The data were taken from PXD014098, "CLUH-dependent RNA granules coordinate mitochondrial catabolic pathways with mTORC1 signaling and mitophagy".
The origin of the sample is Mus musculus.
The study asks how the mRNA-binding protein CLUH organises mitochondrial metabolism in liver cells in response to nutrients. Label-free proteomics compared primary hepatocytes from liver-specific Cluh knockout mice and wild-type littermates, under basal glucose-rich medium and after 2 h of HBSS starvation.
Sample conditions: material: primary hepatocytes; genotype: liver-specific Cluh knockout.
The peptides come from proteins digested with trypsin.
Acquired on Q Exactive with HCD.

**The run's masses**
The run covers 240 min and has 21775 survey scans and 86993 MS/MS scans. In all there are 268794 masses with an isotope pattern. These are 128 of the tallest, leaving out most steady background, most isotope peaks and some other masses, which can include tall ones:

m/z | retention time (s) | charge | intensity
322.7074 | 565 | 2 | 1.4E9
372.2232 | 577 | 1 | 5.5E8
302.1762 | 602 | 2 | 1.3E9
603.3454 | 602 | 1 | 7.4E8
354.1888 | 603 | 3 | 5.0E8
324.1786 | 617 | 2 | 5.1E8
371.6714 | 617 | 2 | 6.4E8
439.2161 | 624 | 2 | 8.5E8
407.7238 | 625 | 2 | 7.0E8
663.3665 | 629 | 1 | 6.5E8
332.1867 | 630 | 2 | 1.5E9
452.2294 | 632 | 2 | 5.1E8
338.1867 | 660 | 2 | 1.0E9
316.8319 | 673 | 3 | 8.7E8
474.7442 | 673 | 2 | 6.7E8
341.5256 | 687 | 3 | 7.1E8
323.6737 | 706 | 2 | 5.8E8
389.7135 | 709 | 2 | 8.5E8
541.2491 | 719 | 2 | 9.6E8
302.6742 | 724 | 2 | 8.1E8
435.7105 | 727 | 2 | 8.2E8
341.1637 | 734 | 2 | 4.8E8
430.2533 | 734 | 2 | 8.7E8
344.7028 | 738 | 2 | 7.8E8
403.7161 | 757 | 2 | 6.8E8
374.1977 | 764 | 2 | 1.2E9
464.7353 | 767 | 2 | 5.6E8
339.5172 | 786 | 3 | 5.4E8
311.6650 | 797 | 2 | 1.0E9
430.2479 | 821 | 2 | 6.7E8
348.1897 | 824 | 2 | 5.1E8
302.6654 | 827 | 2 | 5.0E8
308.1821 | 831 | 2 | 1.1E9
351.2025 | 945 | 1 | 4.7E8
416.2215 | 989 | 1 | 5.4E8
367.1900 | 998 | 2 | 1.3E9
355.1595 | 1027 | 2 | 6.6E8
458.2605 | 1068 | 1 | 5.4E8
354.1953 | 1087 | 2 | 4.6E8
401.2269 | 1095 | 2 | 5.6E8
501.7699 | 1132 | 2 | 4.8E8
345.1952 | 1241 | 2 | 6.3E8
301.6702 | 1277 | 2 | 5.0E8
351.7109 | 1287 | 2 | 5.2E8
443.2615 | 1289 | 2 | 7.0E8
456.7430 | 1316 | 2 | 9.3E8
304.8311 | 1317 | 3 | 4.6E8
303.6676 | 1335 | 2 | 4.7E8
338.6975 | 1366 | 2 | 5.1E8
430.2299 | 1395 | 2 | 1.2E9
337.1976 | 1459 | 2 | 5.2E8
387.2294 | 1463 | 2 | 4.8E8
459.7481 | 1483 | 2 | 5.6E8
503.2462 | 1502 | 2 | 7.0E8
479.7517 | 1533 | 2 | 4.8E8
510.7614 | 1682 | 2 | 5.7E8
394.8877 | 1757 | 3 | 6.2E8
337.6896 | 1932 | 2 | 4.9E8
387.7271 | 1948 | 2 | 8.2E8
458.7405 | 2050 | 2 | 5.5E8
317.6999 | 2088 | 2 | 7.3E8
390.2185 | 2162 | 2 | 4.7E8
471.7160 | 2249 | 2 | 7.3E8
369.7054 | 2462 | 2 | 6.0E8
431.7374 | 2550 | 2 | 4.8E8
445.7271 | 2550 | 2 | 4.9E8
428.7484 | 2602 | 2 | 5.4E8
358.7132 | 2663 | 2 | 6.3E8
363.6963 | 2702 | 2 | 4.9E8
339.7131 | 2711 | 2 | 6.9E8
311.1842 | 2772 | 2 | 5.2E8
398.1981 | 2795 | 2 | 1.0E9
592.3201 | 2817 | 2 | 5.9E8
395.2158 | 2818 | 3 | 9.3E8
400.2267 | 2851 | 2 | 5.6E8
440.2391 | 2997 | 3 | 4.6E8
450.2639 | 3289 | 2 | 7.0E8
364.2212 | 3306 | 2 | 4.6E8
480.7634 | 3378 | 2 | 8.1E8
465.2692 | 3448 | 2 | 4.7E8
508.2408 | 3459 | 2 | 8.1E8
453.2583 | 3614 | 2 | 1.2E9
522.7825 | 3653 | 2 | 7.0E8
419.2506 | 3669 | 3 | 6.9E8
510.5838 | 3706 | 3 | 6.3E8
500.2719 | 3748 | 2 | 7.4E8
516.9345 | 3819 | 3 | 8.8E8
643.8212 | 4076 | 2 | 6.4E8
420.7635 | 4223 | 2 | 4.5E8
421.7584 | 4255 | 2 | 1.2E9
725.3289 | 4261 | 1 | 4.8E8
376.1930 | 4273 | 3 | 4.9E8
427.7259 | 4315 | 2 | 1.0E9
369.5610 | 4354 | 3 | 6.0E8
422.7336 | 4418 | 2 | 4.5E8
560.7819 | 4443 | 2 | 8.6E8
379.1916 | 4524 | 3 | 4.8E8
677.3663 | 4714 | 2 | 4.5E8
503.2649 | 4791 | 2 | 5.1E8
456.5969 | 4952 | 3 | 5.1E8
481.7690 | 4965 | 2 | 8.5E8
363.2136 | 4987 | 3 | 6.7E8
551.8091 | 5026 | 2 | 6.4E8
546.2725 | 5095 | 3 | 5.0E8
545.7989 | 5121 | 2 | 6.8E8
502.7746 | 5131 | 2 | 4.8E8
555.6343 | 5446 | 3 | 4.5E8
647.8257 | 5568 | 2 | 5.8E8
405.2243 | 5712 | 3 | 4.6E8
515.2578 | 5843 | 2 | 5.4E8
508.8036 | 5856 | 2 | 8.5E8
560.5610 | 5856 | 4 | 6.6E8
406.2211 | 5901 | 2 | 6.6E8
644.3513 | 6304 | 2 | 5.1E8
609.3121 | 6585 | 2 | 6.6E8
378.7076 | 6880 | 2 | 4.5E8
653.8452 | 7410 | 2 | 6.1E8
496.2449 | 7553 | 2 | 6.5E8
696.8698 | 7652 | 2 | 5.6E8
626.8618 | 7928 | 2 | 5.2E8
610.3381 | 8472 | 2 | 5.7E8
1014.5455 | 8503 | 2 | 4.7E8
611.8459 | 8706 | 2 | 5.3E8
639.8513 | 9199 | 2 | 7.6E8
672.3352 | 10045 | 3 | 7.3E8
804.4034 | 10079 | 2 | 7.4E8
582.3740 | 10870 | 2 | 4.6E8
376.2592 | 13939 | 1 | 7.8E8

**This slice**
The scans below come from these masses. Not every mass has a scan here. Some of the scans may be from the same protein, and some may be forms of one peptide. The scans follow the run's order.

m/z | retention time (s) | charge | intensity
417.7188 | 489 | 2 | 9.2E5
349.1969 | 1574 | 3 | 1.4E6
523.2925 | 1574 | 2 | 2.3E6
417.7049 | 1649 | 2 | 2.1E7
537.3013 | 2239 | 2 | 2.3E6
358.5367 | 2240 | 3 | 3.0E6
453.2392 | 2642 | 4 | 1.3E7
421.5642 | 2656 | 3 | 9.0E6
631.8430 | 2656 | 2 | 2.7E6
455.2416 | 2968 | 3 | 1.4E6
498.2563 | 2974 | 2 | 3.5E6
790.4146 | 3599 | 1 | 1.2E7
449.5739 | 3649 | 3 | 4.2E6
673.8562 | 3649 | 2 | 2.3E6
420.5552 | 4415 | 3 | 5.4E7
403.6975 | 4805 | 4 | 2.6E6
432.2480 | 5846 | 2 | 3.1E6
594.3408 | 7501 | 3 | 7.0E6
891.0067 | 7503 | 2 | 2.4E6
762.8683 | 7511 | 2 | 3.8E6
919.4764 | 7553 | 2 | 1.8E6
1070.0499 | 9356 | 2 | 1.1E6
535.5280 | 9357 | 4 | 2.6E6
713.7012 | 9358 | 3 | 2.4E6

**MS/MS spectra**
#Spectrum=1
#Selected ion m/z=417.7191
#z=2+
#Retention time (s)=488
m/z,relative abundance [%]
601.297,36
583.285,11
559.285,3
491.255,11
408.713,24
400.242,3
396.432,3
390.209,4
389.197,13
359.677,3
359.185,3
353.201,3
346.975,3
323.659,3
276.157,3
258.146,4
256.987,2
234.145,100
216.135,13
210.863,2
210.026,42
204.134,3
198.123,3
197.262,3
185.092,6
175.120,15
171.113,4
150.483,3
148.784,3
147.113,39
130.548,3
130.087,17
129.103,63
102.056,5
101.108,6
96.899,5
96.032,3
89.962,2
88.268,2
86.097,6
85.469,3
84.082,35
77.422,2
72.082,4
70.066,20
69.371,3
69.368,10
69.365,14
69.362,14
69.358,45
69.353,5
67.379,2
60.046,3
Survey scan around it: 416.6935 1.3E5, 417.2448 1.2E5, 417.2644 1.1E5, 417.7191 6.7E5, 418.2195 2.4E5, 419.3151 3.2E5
Top candidate: none found

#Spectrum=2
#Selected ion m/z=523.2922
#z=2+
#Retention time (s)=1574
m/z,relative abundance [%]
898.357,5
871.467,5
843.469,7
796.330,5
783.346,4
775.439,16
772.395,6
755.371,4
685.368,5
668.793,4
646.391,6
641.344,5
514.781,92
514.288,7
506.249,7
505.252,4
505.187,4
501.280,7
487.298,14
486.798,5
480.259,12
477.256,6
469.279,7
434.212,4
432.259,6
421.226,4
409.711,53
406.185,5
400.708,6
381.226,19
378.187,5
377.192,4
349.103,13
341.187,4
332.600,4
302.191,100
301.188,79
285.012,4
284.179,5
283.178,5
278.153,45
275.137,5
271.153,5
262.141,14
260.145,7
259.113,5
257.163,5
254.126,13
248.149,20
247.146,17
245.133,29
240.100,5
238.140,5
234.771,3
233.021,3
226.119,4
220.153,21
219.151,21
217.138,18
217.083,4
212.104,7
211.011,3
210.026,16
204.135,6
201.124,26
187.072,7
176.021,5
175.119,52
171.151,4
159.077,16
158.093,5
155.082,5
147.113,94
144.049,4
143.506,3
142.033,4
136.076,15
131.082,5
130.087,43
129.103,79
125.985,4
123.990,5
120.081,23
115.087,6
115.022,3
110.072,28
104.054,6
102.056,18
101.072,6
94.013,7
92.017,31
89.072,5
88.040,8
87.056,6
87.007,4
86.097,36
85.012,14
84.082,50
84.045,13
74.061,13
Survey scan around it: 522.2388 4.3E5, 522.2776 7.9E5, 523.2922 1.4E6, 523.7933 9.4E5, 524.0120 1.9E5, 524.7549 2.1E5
Top candidate: NRETIASVR [0.98]
Fragment annotation: imm(T) (74.06); imm(E-H2O) (84.05); imm(L/I) (86.10); a1 (87.06); imm(E) (102.06); y1-NH3 (158.09); y1 (175.12); b2-NH3 (254.13); y2-NH3 (257.16); b2 (271.15); b7-NH3++ (378.19); y4 (432.26); parent-H2O++ (514.29); parent-NH3++ (514.78); y6 (646.39); b6 (685.37); b7-NH3 (755.37); b7 (772.40); y7 (775.44); a8 (843.47); b8 (871.47)

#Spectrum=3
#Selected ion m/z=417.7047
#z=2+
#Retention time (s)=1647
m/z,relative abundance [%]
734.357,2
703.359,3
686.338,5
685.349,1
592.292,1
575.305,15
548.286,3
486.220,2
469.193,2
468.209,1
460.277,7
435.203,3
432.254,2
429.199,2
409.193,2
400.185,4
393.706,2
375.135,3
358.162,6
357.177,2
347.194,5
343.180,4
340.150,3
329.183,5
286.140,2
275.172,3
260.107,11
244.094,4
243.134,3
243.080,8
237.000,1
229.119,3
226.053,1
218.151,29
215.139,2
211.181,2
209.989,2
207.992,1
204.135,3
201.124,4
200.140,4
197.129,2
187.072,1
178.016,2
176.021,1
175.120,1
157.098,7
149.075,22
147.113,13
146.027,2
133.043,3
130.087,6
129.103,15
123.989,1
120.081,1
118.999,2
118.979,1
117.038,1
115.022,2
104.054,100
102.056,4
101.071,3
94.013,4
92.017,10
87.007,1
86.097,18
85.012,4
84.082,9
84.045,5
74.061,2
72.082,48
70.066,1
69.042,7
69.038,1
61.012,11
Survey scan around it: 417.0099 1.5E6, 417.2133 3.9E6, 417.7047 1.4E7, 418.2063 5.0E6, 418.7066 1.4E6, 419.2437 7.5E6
Top candidate: QDMLEAK [0.45]; else QDMLAEK [0.15]
Fragment annotation for the first candidate: imm(E-H2O) (84.05); imm(K-NH3) (84.08); imm(L/I) (86.10); a1 (101.07); imm(E) (102.06); imm(M) (104.05); y1-H2O (129.10); y1-NH3 (130.09); y1 (147.11); y2-H2O (200.14); y2-NH3 (201.12); int LE-CO (215.14); y2 (218.15); int LE (243.13); b2 (244.09); y3-H2O (329.18); y3 (347.19); b3 (375.14); parent-NH3++ (409.19); y4 (460.28)

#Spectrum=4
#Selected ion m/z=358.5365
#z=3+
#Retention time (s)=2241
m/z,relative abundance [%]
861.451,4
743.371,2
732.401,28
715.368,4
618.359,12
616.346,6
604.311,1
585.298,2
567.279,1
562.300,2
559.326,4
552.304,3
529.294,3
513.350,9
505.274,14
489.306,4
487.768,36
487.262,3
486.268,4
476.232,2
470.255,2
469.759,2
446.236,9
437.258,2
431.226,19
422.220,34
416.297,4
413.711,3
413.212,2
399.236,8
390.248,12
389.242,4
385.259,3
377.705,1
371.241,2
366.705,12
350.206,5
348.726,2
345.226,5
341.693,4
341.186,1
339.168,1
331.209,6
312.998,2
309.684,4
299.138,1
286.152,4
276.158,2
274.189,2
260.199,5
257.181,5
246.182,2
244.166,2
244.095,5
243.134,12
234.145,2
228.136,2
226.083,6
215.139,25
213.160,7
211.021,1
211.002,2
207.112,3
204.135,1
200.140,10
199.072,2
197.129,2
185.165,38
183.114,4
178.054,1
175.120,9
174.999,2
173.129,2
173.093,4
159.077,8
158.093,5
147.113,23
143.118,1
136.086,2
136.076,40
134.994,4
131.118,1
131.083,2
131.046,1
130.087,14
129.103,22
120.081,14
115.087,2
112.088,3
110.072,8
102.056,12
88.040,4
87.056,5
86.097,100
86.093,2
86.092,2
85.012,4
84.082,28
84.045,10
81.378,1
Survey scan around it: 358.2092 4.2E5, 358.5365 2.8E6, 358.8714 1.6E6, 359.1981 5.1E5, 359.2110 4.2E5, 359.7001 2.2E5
Top candidate: VLENLDRSK [0.99]
Fragment annotation: imm(E-H2O) (84.05); imm(K-NH3) (84.08); imm(L/I) (86.10); imm(N) (87.06); imm(D) (88.04); imm(E) (102.06); imm(R-NH3) (112.09); y1-H2O (129.10); y1-NH3 (130.09); y1 (147.11); a2 (185.17); int NL-CO (200.14); b2 (213.16); int LE-CO (215.14); int EN-H2O (226.08); int NL (228.14); y2 (234.15); int LE (243.13); int EN (244.10); y5++ (309.68); y6++ (366.71); y3 (390.25); y7-H2O++ (422.22); y7++ (431.23); y4-H2O (487.26); y8++ (487.77); y4 (505.27); b5-NH3 (552.30); y5 (618.36); y6 (732.40); y7 (861.45)

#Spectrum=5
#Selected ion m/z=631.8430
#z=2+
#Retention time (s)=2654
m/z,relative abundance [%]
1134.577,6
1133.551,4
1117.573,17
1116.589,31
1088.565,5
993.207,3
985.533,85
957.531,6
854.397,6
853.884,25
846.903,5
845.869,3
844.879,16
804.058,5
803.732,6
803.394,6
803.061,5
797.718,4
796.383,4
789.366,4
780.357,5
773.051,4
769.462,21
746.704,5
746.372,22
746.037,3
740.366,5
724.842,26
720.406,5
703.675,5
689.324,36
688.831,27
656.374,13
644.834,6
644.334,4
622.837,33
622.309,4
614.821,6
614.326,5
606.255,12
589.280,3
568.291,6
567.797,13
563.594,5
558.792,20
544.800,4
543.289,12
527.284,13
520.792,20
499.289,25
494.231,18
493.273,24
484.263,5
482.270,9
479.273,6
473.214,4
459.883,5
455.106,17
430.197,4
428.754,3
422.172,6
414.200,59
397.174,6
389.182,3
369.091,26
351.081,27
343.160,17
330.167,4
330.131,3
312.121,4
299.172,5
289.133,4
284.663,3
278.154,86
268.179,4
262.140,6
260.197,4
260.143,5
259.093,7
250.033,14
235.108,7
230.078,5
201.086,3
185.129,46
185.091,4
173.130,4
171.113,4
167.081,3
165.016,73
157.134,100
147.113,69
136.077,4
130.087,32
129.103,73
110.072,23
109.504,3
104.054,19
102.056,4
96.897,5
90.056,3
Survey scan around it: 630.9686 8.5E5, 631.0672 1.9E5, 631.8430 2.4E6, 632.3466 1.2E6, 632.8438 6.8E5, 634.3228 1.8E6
Top candidate: KREEILSEMK [0.99]
Fragment annotation: imm(E) (102.06); imm(M) (104.05); y1-H2O (129.10); y1-NH3 (130.09); y1 (147.11); y2-H2O (260.14); b2-NH3 (268.18); y2 (278.15); int LSE (330.17); y3-H2O (389.18); b7++ (428.75); b8-H2O++ (484.26); b8++ (493.27); y4 (494.23); b4 (543.29); b9++ (558.79); y9++ (567.80); parent-H2O++ (622.84); b5 (656.37); y6 (720.41); b6 (769.46); b8 (985.53); b9 (1116.59); y9-NH3 (1117.57); y9 (1134.58)

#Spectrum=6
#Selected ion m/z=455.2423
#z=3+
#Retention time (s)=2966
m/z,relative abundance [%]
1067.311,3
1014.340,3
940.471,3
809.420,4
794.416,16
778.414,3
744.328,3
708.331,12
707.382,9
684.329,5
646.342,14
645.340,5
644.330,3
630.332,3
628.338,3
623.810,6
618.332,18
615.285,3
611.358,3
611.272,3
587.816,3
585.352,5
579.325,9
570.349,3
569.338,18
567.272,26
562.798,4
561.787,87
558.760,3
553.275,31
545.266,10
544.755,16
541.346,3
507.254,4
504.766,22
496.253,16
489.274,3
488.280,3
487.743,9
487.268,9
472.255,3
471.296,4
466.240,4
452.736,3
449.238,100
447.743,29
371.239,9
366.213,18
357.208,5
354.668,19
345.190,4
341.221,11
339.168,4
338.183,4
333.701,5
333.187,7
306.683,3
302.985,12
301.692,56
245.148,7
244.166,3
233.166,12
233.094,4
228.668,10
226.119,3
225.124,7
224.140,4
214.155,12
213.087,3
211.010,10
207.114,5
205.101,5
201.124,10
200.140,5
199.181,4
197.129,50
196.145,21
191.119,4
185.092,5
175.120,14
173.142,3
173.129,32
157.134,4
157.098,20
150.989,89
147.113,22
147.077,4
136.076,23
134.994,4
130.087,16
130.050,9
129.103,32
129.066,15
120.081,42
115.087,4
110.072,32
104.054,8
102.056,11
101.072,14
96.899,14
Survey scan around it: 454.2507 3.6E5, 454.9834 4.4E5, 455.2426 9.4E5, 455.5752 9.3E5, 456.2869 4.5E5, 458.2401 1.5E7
Top candidate: QLNNYEIRTGR [0.99]
Fragment annotation: a1 (101.07); imm(E) (102.06); imm(Y) (136.08); y1 (175.12); a2 (214.16); b2-H2O (224.14); b2-NH3 (225.12); y4++ (245.15); y5++ (301.69); y3 (333.19); b3-H2O (338.18); b3-NH3 (339.17); y6-H2O++ (357.21); y6++ (366.21); int IRT (371.24); y7++ (447.74); parent-H2O+++ (449.24); y8-NH3++ (496.25); y8++ (504.77); y9-NH3++ (553.28); y9++ (561.79); y5-NH3 (585.35); b5-H2O (615.29); y10++ (618.33); b6-H2O (744.33)

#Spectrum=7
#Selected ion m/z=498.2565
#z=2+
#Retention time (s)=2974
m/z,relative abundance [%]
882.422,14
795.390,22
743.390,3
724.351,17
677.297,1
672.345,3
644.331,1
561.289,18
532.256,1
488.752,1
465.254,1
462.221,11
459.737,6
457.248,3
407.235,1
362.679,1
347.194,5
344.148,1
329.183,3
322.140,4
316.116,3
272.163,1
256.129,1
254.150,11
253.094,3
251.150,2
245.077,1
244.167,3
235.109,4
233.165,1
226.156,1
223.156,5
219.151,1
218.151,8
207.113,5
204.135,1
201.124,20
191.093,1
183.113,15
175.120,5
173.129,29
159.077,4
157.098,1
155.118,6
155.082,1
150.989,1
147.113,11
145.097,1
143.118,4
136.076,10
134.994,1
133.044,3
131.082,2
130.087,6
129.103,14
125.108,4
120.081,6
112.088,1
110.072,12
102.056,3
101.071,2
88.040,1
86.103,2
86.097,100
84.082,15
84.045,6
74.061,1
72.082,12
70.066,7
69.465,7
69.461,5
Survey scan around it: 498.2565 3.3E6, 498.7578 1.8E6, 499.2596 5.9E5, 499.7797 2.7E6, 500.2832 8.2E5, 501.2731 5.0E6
Top candidate: LSAYVDEAK [0.99]
Fragment annotation: imm(V) (72.08); imm(E-H2O) (84.05); imm(K-NH3) (84.08); imm(L/I) (86.10); imm(D) (88.04); imm(E) (102.06); y1-H2O (129.10); y1-NH3 (130.09); int SA-CO (131.08); imm(Y) (136.08); y1 (147.11); int SA (159.08); a2 (173.13); b2-H2O (183.11); b2 (201.12); int AY-CO (207.11); y2 (218.15); int AY (235.11); a3 (244.17); int DE (245.08); b3-H2O (254.15); b3 (272.16); int DEA (316.12); int SAY (322.14); y3-H2O (329.18); int VDE (344.15); y3 (347.19); y6++ (362.68); y4 (462.22); y5 (561.29); y6 (724.35); y7 (795.39); y8 (882.42)

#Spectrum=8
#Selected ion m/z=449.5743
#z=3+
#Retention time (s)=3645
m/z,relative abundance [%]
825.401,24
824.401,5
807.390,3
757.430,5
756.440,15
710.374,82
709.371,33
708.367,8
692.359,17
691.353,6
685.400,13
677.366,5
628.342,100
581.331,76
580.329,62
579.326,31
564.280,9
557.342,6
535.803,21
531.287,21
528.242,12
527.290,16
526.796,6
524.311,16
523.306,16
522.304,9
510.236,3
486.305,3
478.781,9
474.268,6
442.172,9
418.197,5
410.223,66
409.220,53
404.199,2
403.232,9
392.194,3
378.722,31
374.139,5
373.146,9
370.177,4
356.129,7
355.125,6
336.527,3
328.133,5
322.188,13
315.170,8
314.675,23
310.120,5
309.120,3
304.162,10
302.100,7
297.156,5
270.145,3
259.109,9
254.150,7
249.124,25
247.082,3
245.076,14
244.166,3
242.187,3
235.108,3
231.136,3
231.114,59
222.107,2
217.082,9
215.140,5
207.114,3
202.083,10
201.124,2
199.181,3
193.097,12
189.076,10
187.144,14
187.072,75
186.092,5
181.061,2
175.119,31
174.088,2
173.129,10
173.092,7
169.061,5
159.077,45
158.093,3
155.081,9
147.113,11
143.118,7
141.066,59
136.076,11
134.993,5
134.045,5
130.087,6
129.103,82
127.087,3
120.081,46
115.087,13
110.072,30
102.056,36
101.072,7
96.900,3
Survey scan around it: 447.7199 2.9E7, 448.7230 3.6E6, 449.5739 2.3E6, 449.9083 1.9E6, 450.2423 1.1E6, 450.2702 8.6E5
Top candidate: EFNSIKPGAVER [0.99]
Fragment annotation: a1 (102.06); imm(F) (120.08); y1-NH3 (158.09); y1 (175.12); a2 (249.12); b2-H2O (259.11); y2 (304.16); y6++ (314.68); b3-NH3 (374.14); y7++ (378.72); y3 (403.23); y4 (474.27); y9++ (478.78); y10-H2O++ (526.80); y10-NH3++ (527.29); y5 (531.29); y10++ (535.80); y6 (628.34); y7 (756.44)

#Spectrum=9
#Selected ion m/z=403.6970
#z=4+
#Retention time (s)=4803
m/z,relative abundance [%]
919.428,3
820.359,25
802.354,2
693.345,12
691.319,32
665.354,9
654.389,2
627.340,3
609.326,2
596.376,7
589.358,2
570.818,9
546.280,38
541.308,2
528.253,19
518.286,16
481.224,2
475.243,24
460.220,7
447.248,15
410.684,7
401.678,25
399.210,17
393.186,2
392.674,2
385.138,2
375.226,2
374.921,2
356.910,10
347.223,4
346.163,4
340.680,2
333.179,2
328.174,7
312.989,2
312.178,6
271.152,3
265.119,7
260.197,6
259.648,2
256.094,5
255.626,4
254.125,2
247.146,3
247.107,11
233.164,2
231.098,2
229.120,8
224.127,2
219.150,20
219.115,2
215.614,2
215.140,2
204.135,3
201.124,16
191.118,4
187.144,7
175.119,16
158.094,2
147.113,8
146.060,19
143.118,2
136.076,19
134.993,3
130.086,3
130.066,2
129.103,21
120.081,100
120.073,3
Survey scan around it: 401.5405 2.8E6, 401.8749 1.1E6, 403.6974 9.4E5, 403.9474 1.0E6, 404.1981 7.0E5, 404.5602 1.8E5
Top candidate: NRGFAFVEYESHR [0.99]
Fragment annotation: imm(F) (120.08); imm(Y) (136.08); y1-NH3 (158.09); y1 (175.12); int FA-CO (191.12); int FA (219.12); int FV-CO (219.15); b4-H2O++ (229.12); int FV (247.15); b2-NH3 (254.13); y4-H2O++ (255.63); b2 (271.15); y2 (312.18); b3 (328.17); y5++ (346.16); y3 (399.21); y6-H2O++ (401.68); y6++ (410.68); a4 (447.25); y7++ (460.22); b4 (475.24); a5 (518.29); y4 (528.25); b5 (546.28); a6 (665.35); y5 (691.32); b6 (693.35); y6-H2O (802.35); y6 (820.36); y7 (919.43)

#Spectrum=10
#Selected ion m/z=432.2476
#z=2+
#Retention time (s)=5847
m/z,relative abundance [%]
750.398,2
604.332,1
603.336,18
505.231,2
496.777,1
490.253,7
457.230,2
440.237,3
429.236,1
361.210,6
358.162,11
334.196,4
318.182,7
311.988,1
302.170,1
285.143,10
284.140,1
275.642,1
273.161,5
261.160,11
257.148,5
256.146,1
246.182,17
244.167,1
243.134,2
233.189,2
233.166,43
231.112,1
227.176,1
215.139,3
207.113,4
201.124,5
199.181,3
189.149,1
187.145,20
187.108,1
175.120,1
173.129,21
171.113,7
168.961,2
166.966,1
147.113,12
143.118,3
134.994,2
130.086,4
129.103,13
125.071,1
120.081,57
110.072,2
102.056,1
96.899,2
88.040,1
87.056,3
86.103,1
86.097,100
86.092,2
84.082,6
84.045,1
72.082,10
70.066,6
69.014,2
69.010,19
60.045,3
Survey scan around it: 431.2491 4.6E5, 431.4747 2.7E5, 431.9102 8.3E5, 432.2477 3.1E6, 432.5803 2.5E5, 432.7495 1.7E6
Top candidate: LFIEDVK [0.95]
Fragment annotation: imm(V) (72.08); imm(E-H2O) (84.05); imm(K-NH3) (84.08); imm(L/I) (86.10); imm(D) (88.04); imm(E) (102.06); imm(F) (120.08); y1-H2O (129.10); y1-NH3 (130.09); y1 (147.11); int IE-CO (215.14); a2 (233.17); int IE (243.13); y2 (246.18); b2 (261.16); y5++ (302.17); int IED (358.16); y3 (361.21); int IEDV (457.23); y4 (490.25); int FIED (505.23); y5 (603.34); y6 (750.40)

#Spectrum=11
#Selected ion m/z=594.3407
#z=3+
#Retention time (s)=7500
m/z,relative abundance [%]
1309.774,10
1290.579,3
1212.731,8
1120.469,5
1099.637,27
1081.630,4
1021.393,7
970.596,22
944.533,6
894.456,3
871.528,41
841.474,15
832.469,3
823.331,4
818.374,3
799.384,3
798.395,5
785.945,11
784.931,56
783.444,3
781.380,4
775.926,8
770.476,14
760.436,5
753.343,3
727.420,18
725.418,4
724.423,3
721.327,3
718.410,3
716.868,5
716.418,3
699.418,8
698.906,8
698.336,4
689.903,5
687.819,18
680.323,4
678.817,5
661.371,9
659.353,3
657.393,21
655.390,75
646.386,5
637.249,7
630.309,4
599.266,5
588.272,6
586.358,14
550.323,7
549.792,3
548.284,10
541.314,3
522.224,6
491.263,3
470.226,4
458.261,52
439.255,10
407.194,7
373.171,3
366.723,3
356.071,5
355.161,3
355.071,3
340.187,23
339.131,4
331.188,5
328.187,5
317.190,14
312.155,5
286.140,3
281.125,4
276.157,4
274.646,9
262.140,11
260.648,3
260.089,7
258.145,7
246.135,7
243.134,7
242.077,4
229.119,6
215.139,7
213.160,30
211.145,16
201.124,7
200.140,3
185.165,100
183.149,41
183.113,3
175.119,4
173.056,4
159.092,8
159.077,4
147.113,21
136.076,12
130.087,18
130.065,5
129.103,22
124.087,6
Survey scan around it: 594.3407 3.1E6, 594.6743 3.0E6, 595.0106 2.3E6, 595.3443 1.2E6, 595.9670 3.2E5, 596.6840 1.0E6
Top candidate: VLDGSPIEVTLAKPVDK [0.99]
Fragment annotation: y1-H2O (129.10); y1-NH3 (130.09); y1 (147.11); int DG (173.06); int VT-H2O (183.11); int PI-CO (183.15); a2 (185.17); int AK (200.14); int VT (201.12); int PI (211.15); b2 (213.16); int TL (215.14); int LD (229.12); int DGS-H2O (242.08); int IE (243.13); int DGS (260.09); y2 (262.14); int LDG (286.14); int PVD (312.16); b3 (328.19); int PIE (340.19); int LDGS (373.17); int PIEV (439.26); y4 (458.26); y10-H2O++ (541.31); y10++ (550.32); y5 (586.36); y12-H2O++ (646.39); y12++ (655.39); y6 (657.39); y13-H2O++ (689.90); y13++ (698.91); y14-H2O++ (718.41); y14++ (727.42); b15++ (760.44); y7 (770.48); y15-H2O++ (775.93); y15++ (784.93); y16-H2O++ (832.47); y16++ (841.47); y8 (871.53); y9 (970.60); y10-H2O (1081.63); y10 (1099.64); y11 (1212.73); y12 (1309.77)

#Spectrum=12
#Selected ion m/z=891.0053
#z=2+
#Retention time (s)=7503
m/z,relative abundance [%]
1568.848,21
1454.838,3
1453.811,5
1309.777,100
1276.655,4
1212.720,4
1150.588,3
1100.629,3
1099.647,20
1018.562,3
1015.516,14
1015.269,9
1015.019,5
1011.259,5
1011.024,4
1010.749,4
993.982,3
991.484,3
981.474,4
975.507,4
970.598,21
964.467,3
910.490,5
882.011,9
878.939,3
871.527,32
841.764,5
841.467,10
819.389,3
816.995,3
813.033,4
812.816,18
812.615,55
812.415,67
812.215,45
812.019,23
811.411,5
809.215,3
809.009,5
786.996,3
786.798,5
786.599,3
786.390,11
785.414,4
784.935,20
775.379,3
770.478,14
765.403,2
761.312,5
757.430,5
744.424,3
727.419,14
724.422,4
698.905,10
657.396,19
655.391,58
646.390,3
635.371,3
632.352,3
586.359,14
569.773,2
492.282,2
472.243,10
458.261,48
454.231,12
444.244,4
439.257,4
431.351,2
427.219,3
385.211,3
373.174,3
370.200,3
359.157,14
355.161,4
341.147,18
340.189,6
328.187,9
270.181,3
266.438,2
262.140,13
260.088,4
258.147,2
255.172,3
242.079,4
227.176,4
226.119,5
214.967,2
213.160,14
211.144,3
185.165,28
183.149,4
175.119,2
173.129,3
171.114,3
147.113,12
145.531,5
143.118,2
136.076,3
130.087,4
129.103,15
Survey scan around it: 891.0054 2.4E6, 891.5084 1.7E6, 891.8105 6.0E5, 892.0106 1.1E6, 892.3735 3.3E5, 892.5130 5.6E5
The same neutral mass as scan 11, at another charge and at about the same time. Recurring here: scan 11's y10, y11, y12, y12++, y13++, y14++, y15++ and y16++.
Top candidate: VLDGSPIEVTLAKPVDK [0.99]
Fragment annotation: y1-H2O (129.10); y1-NH3 (130.09); y1 (147.11); int PI-CO (183.15); a2 (185.17); int PI (211.14); b2 (213.16); int DGS-H2O (242.08); int DGS (260.09); y2 (262.14); b3 (328.19); int PIE (340.19); int LDGS (373.17); b4 (385.21); int SPIE (427.22); int PIEV (439.26); a5 (444.24); b5-H2O (454.23); y4 (458.26); b5 (472.24); y5 (586.36); y12-H2O++ (646.39); y12++ (655.39); y6 (657.40); y13++ (698.91); y14++ (727.42); y7 (770.48); y15++ (784.94); b8 (811.41); y16++ (841.47); y8 (871.53); parent-H2O++ (882.01); b9 (910.49); y9 (970.60); y10 (1099.65); y11 (1212.72); y12 (1309.78); y14 (1453.81); y15 (1568.85)

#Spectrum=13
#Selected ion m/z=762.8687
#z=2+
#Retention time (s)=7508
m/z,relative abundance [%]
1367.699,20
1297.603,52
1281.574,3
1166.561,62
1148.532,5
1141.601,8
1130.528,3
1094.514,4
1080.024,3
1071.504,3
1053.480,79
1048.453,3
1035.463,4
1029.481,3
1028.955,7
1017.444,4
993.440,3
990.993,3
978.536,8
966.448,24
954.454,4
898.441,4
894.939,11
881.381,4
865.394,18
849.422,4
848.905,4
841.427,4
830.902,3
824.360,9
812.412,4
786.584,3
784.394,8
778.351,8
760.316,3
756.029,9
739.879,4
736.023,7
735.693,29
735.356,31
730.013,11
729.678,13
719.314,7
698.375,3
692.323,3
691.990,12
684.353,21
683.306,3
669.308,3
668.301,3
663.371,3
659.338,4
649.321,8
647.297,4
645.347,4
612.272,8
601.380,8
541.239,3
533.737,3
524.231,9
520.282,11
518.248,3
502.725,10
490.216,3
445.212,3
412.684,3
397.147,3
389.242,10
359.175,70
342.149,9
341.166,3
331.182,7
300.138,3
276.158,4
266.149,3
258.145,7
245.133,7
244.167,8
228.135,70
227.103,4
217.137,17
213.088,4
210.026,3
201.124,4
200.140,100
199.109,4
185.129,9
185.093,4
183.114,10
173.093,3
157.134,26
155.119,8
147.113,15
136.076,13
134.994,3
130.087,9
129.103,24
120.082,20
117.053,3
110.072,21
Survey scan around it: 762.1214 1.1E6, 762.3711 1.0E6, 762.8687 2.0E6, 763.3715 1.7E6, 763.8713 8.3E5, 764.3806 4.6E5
Top candidate: NLMLSTSEEMIEK [0.99]
Fragment annotation: y1-H2O (129.10); y1-NH3 (130.09); y1 (147.11); int LS-H2O (183.11); a2 (200.14); int LS (201.12); int LM-CO (217.14); b2 (228.14); int LM (245.13); y2-H2O (258.15); y2 (276.16); a3 (331.18); b3-H2O (341.17); b3-NH3 (342.15); b3 (359.18); y3 (389.24); y4 (520.28); y5 (649.32); y7 (865.39); y8 (966.45); y9-H2O (1035.46); y9 (1053.48); y10-H2O (1148.53); y10 (1166.56); y11 (1297.60)

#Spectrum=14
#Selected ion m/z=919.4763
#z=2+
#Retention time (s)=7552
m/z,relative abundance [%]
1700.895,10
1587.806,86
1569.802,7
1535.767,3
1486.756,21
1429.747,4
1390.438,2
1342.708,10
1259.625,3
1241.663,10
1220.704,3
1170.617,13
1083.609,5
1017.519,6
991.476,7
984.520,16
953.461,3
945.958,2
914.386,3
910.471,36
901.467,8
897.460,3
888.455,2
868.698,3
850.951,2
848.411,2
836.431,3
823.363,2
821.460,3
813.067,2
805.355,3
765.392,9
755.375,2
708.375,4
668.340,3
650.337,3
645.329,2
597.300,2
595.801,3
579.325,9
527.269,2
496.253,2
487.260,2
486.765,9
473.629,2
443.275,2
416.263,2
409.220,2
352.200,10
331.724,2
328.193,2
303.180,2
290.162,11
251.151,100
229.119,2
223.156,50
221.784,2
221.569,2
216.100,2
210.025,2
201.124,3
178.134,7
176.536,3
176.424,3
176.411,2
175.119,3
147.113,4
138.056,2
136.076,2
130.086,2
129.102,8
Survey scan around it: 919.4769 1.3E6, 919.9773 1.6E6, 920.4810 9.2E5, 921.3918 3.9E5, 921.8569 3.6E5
Top candidate: HLTGSTASVYLEYIQR [0.99]
Fragment annotation: imm(Y) (136.08); y1 (175.12); a2 (223.16); b2 (251.15); y2 (303.18); b3 (352.20); b4 (409.22); y3 (416.26); b5 (496.25); y4 (579.33); b6 (597.30); b7-H2O (650.34); b7 (668.34); y5 (708.38); b8 (755.38); y6 (821.46); b9-H2O (836.43); y15++ (850.95); parent-H2O++ (910.47); y7 (984.52); b10 (1017.52); y9 (1170.62); y10 (1241.66); b12 (1259.63); y11 (1342.71); y12 (1429.75); y13 (1486.76); b14 (1535.77); y14-H2O (1569.80); y14 (1587.81); y15 (1700.90)

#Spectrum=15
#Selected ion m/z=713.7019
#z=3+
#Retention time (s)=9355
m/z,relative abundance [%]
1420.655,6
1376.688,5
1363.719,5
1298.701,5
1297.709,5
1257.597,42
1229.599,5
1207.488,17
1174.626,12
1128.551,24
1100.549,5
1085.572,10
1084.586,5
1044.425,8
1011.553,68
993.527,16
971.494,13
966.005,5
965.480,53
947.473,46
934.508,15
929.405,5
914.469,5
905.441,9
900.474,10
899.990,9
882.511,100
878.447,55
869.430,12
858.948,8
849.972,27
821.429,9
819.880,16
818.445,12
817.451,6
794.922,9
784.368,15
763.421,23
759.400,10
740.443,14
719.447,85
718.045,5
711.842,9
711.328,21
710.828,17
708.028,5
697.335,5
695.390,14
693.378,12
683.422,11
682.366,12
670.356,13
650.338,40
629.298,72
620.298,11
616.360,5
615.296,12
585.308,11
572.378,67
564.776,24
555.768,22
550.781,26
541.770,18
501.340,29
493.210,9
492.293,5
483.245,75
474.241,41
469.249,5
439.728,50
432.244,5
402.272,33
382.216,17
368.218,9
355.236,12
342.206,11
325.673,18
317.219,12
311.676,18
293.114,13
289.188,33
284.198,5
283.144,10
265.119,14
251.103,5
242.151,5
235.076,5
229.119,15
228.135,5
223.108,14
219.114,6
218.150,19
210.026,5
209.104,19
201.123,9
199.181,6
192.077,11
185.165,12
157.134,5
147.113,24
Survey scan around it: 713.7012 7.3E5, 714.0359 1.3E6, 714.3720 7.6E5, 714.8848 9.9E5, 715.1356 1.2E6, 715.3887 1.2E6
Top candidate: AHDRAVLDSYEYFAVLAAK [0.99]
Fragment annotation: y1 (147.11); y2-NH3 (201.12); b2 (209.10); y2 (218.15); int FA (219.11); int SY-CO (223.11); int LD (229.12); int SY (251.10); int YE-CO (265.12); int AVL (284.20); y3 (289.19); int YE (293.11); b6++ (325.67); int AVLA (355.24); b7++ (382.22); y4 (402.27); b8++ (439.73); b9-H2O++ (474.24); b9++ (483.25); y5 (501.34); b10-H2O++ (555.77); b10++ (564.78); y6 (572.38); b11-H2O++ (620.30); b11++ (629.30); b6 (650.34); parent-NH3+++ (708.03); b12++ (710.83); b12++ 13C (711.33); y7 (719.45); b7 (763.42); b13++ (784.37); y14++ (794.92); b14++ (819.88); y15-H2O++ (821.43); b8 (878.45); y8 (882.51); b9-H2O (947.47); b9 (965.48); y17++ (966.01); y9 (1011.55); a10 (1100.55); b10 (1128.55); y10 (1174.63); a11 (1229.60); b11 (1257.60); y12 (1376.69); b12 (1420.66)

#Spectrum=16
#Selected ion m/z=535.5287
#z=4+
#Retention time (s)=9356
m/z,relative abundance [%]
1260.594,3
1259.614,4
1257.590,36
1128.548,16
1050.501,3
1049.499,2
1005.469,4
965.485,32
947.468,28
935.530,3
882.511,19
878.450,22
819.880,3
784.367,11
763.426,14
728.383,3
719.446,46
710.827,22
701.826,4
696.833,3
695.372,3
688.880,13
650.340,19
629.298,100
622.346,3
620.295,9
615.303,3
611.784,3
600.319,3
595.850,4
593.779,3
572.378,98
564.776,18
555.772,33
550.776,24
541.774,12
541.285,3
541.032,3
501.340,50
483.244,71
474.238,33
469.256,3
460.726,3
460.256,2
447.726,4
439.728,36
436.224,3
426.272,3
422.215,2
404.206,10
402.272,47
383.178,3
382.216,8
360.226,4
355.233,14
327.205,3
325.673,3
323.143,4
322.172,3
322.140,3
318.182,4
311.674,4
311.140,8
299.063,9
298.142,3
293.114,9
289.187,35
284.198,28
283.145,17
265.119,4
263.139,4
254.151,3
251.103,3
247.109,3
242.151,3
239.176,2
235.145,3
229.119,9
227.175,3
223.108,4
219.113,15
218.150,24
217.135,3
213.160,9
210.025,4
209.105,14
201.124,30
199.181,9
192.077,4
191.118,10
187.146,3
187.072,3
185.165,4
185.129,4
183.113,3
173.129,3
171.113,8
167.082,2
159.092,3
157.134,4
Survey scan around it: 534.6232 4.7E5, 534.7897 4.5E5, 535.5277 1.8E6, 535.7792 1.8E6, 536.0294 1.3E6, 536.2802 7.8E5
The same neutral mass as scan 15, in a different charge state and at about the same time. Shared peaks include that scan's b14++, y2, y3, y4, y5, y6, y7 and y8.
Top candidate: AHDRAVLDSYEYFAVLAAK [0.99]
Fragment annotation: int LA-CO (157.13); int AV (171.11); int LA (185.13); int VL-CO (185.17); int FA-CO (191.12); y2-NH3 (201.12); b2 (209.11); int VL (213.16); y2 (218.15); int FA (219.11); int SY-CO (223.11); int LD (229.12); int SY (251.10); int YE-CO (265.12); int YF-CO (283.15); int AVL (284.20); y3 (289.19); int YE (293.11); int YF (311.14); int FAV (318.18); b6++ (325.67); int AVLA (355.23); y7++ (360.23); b7++ (382.22); y4 (402.27); b8++ (439.73); b9-H2O++ (474.24); b9++ (483.24); y5 (501.34); b10-H2O++ (555.77); b10++ (564.78); y6 (572.38); b11-H2O++ (620.30); a6 (622.35); b11++ (629.30); b6 (650.34); b12-H2O++ (701.83); b12++ (710.83); y7 (719.45); b7 (763.43); b13++ (784.37); b14++ (819.88); b8 (878.45); y8 (882.51); b9-H2O (947.47); b9 (965.49); b10 (1128.55); b11 (1257.59)

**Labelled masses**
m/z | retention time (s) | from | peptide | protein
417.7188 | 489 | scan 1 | unlabelled | -
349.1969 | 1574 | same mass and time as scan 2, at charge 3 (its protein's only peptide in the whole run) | NRETIASVR | Polr2d (rests on one peptide)
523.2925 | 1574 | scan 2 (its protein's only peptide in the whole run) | NRETIASVR | Polr2d (rests on one peptide)
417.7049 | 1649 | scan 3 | QDMLEAK (only a guess) | -
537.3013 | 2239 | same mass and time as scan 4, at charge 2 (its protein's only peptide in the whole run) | VLENLDRSK | Bri3bp (rests on one peptide)
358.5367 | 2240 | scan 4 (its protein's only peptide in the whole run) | VLENLDRSK | Bri3bp (rests on one peptide)
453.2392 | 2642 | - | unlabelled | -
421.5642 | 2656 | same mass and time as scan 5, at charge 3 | KREEILSEMK | A1cf
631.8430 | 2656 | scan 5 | KREEILSEMK | A1cf
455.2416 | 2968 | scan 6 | QLNNYEIRTGR | A1cf
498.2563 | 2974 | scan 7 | LSAYVDEAK | A1cf
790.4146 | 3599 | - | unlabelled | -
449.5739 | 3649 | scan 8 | EFNSIKPGAVER | A1cf
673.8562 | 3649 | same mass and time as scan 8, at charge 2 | EFNSIKPGAVER | A1cf
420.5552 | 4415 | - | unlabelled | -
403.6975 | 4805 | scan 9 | NRGFAFVEYESHR | A1cf (or a close relative)
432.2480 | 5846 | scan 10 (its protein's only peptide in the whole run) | LFIEDVK | Gvin1 (rests on one peptide)
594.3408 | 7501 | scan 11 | VLDGSPIEVTLAKPVDK | A1cf
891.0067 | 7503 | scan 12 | VLDGSPIEVTLAKPVDK | A1cf
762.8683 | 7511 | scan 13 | NLMLSTSEEMIEK | A1cf
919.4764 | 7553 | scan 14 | HLTGSTASVYLEYIQR | Mrps10
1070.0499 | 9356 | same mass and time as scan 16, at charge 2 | AHDRAVLDSYEYFAVLAAK | Mrps10
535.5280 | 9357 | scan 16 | AHDRAVLDSYEYFAVLAAK | Mrps10
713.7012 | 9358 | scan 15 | AHDRAVLDSYEYFAVLAAK | Mrps10

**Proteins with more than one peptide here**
- Scans 5, 6, 7, 8, 9, 11, 12 and 13: 7 peptides of APOBEC1 complementation factor (A1cf, Q5YD48). These scans cover residues 115-125, 148-157, 178-190, 237-261, 290-306 and 503-511 of its 595 residues. 1 of the peptides could also come from a close relative.
- Scans 14, 15 and 16: 2 peptides of Small ribosomal subunit protein uS10m (Mrps10, Q80ZK0). These scans cover residues 41-59 and 106-121 of its 160 residues.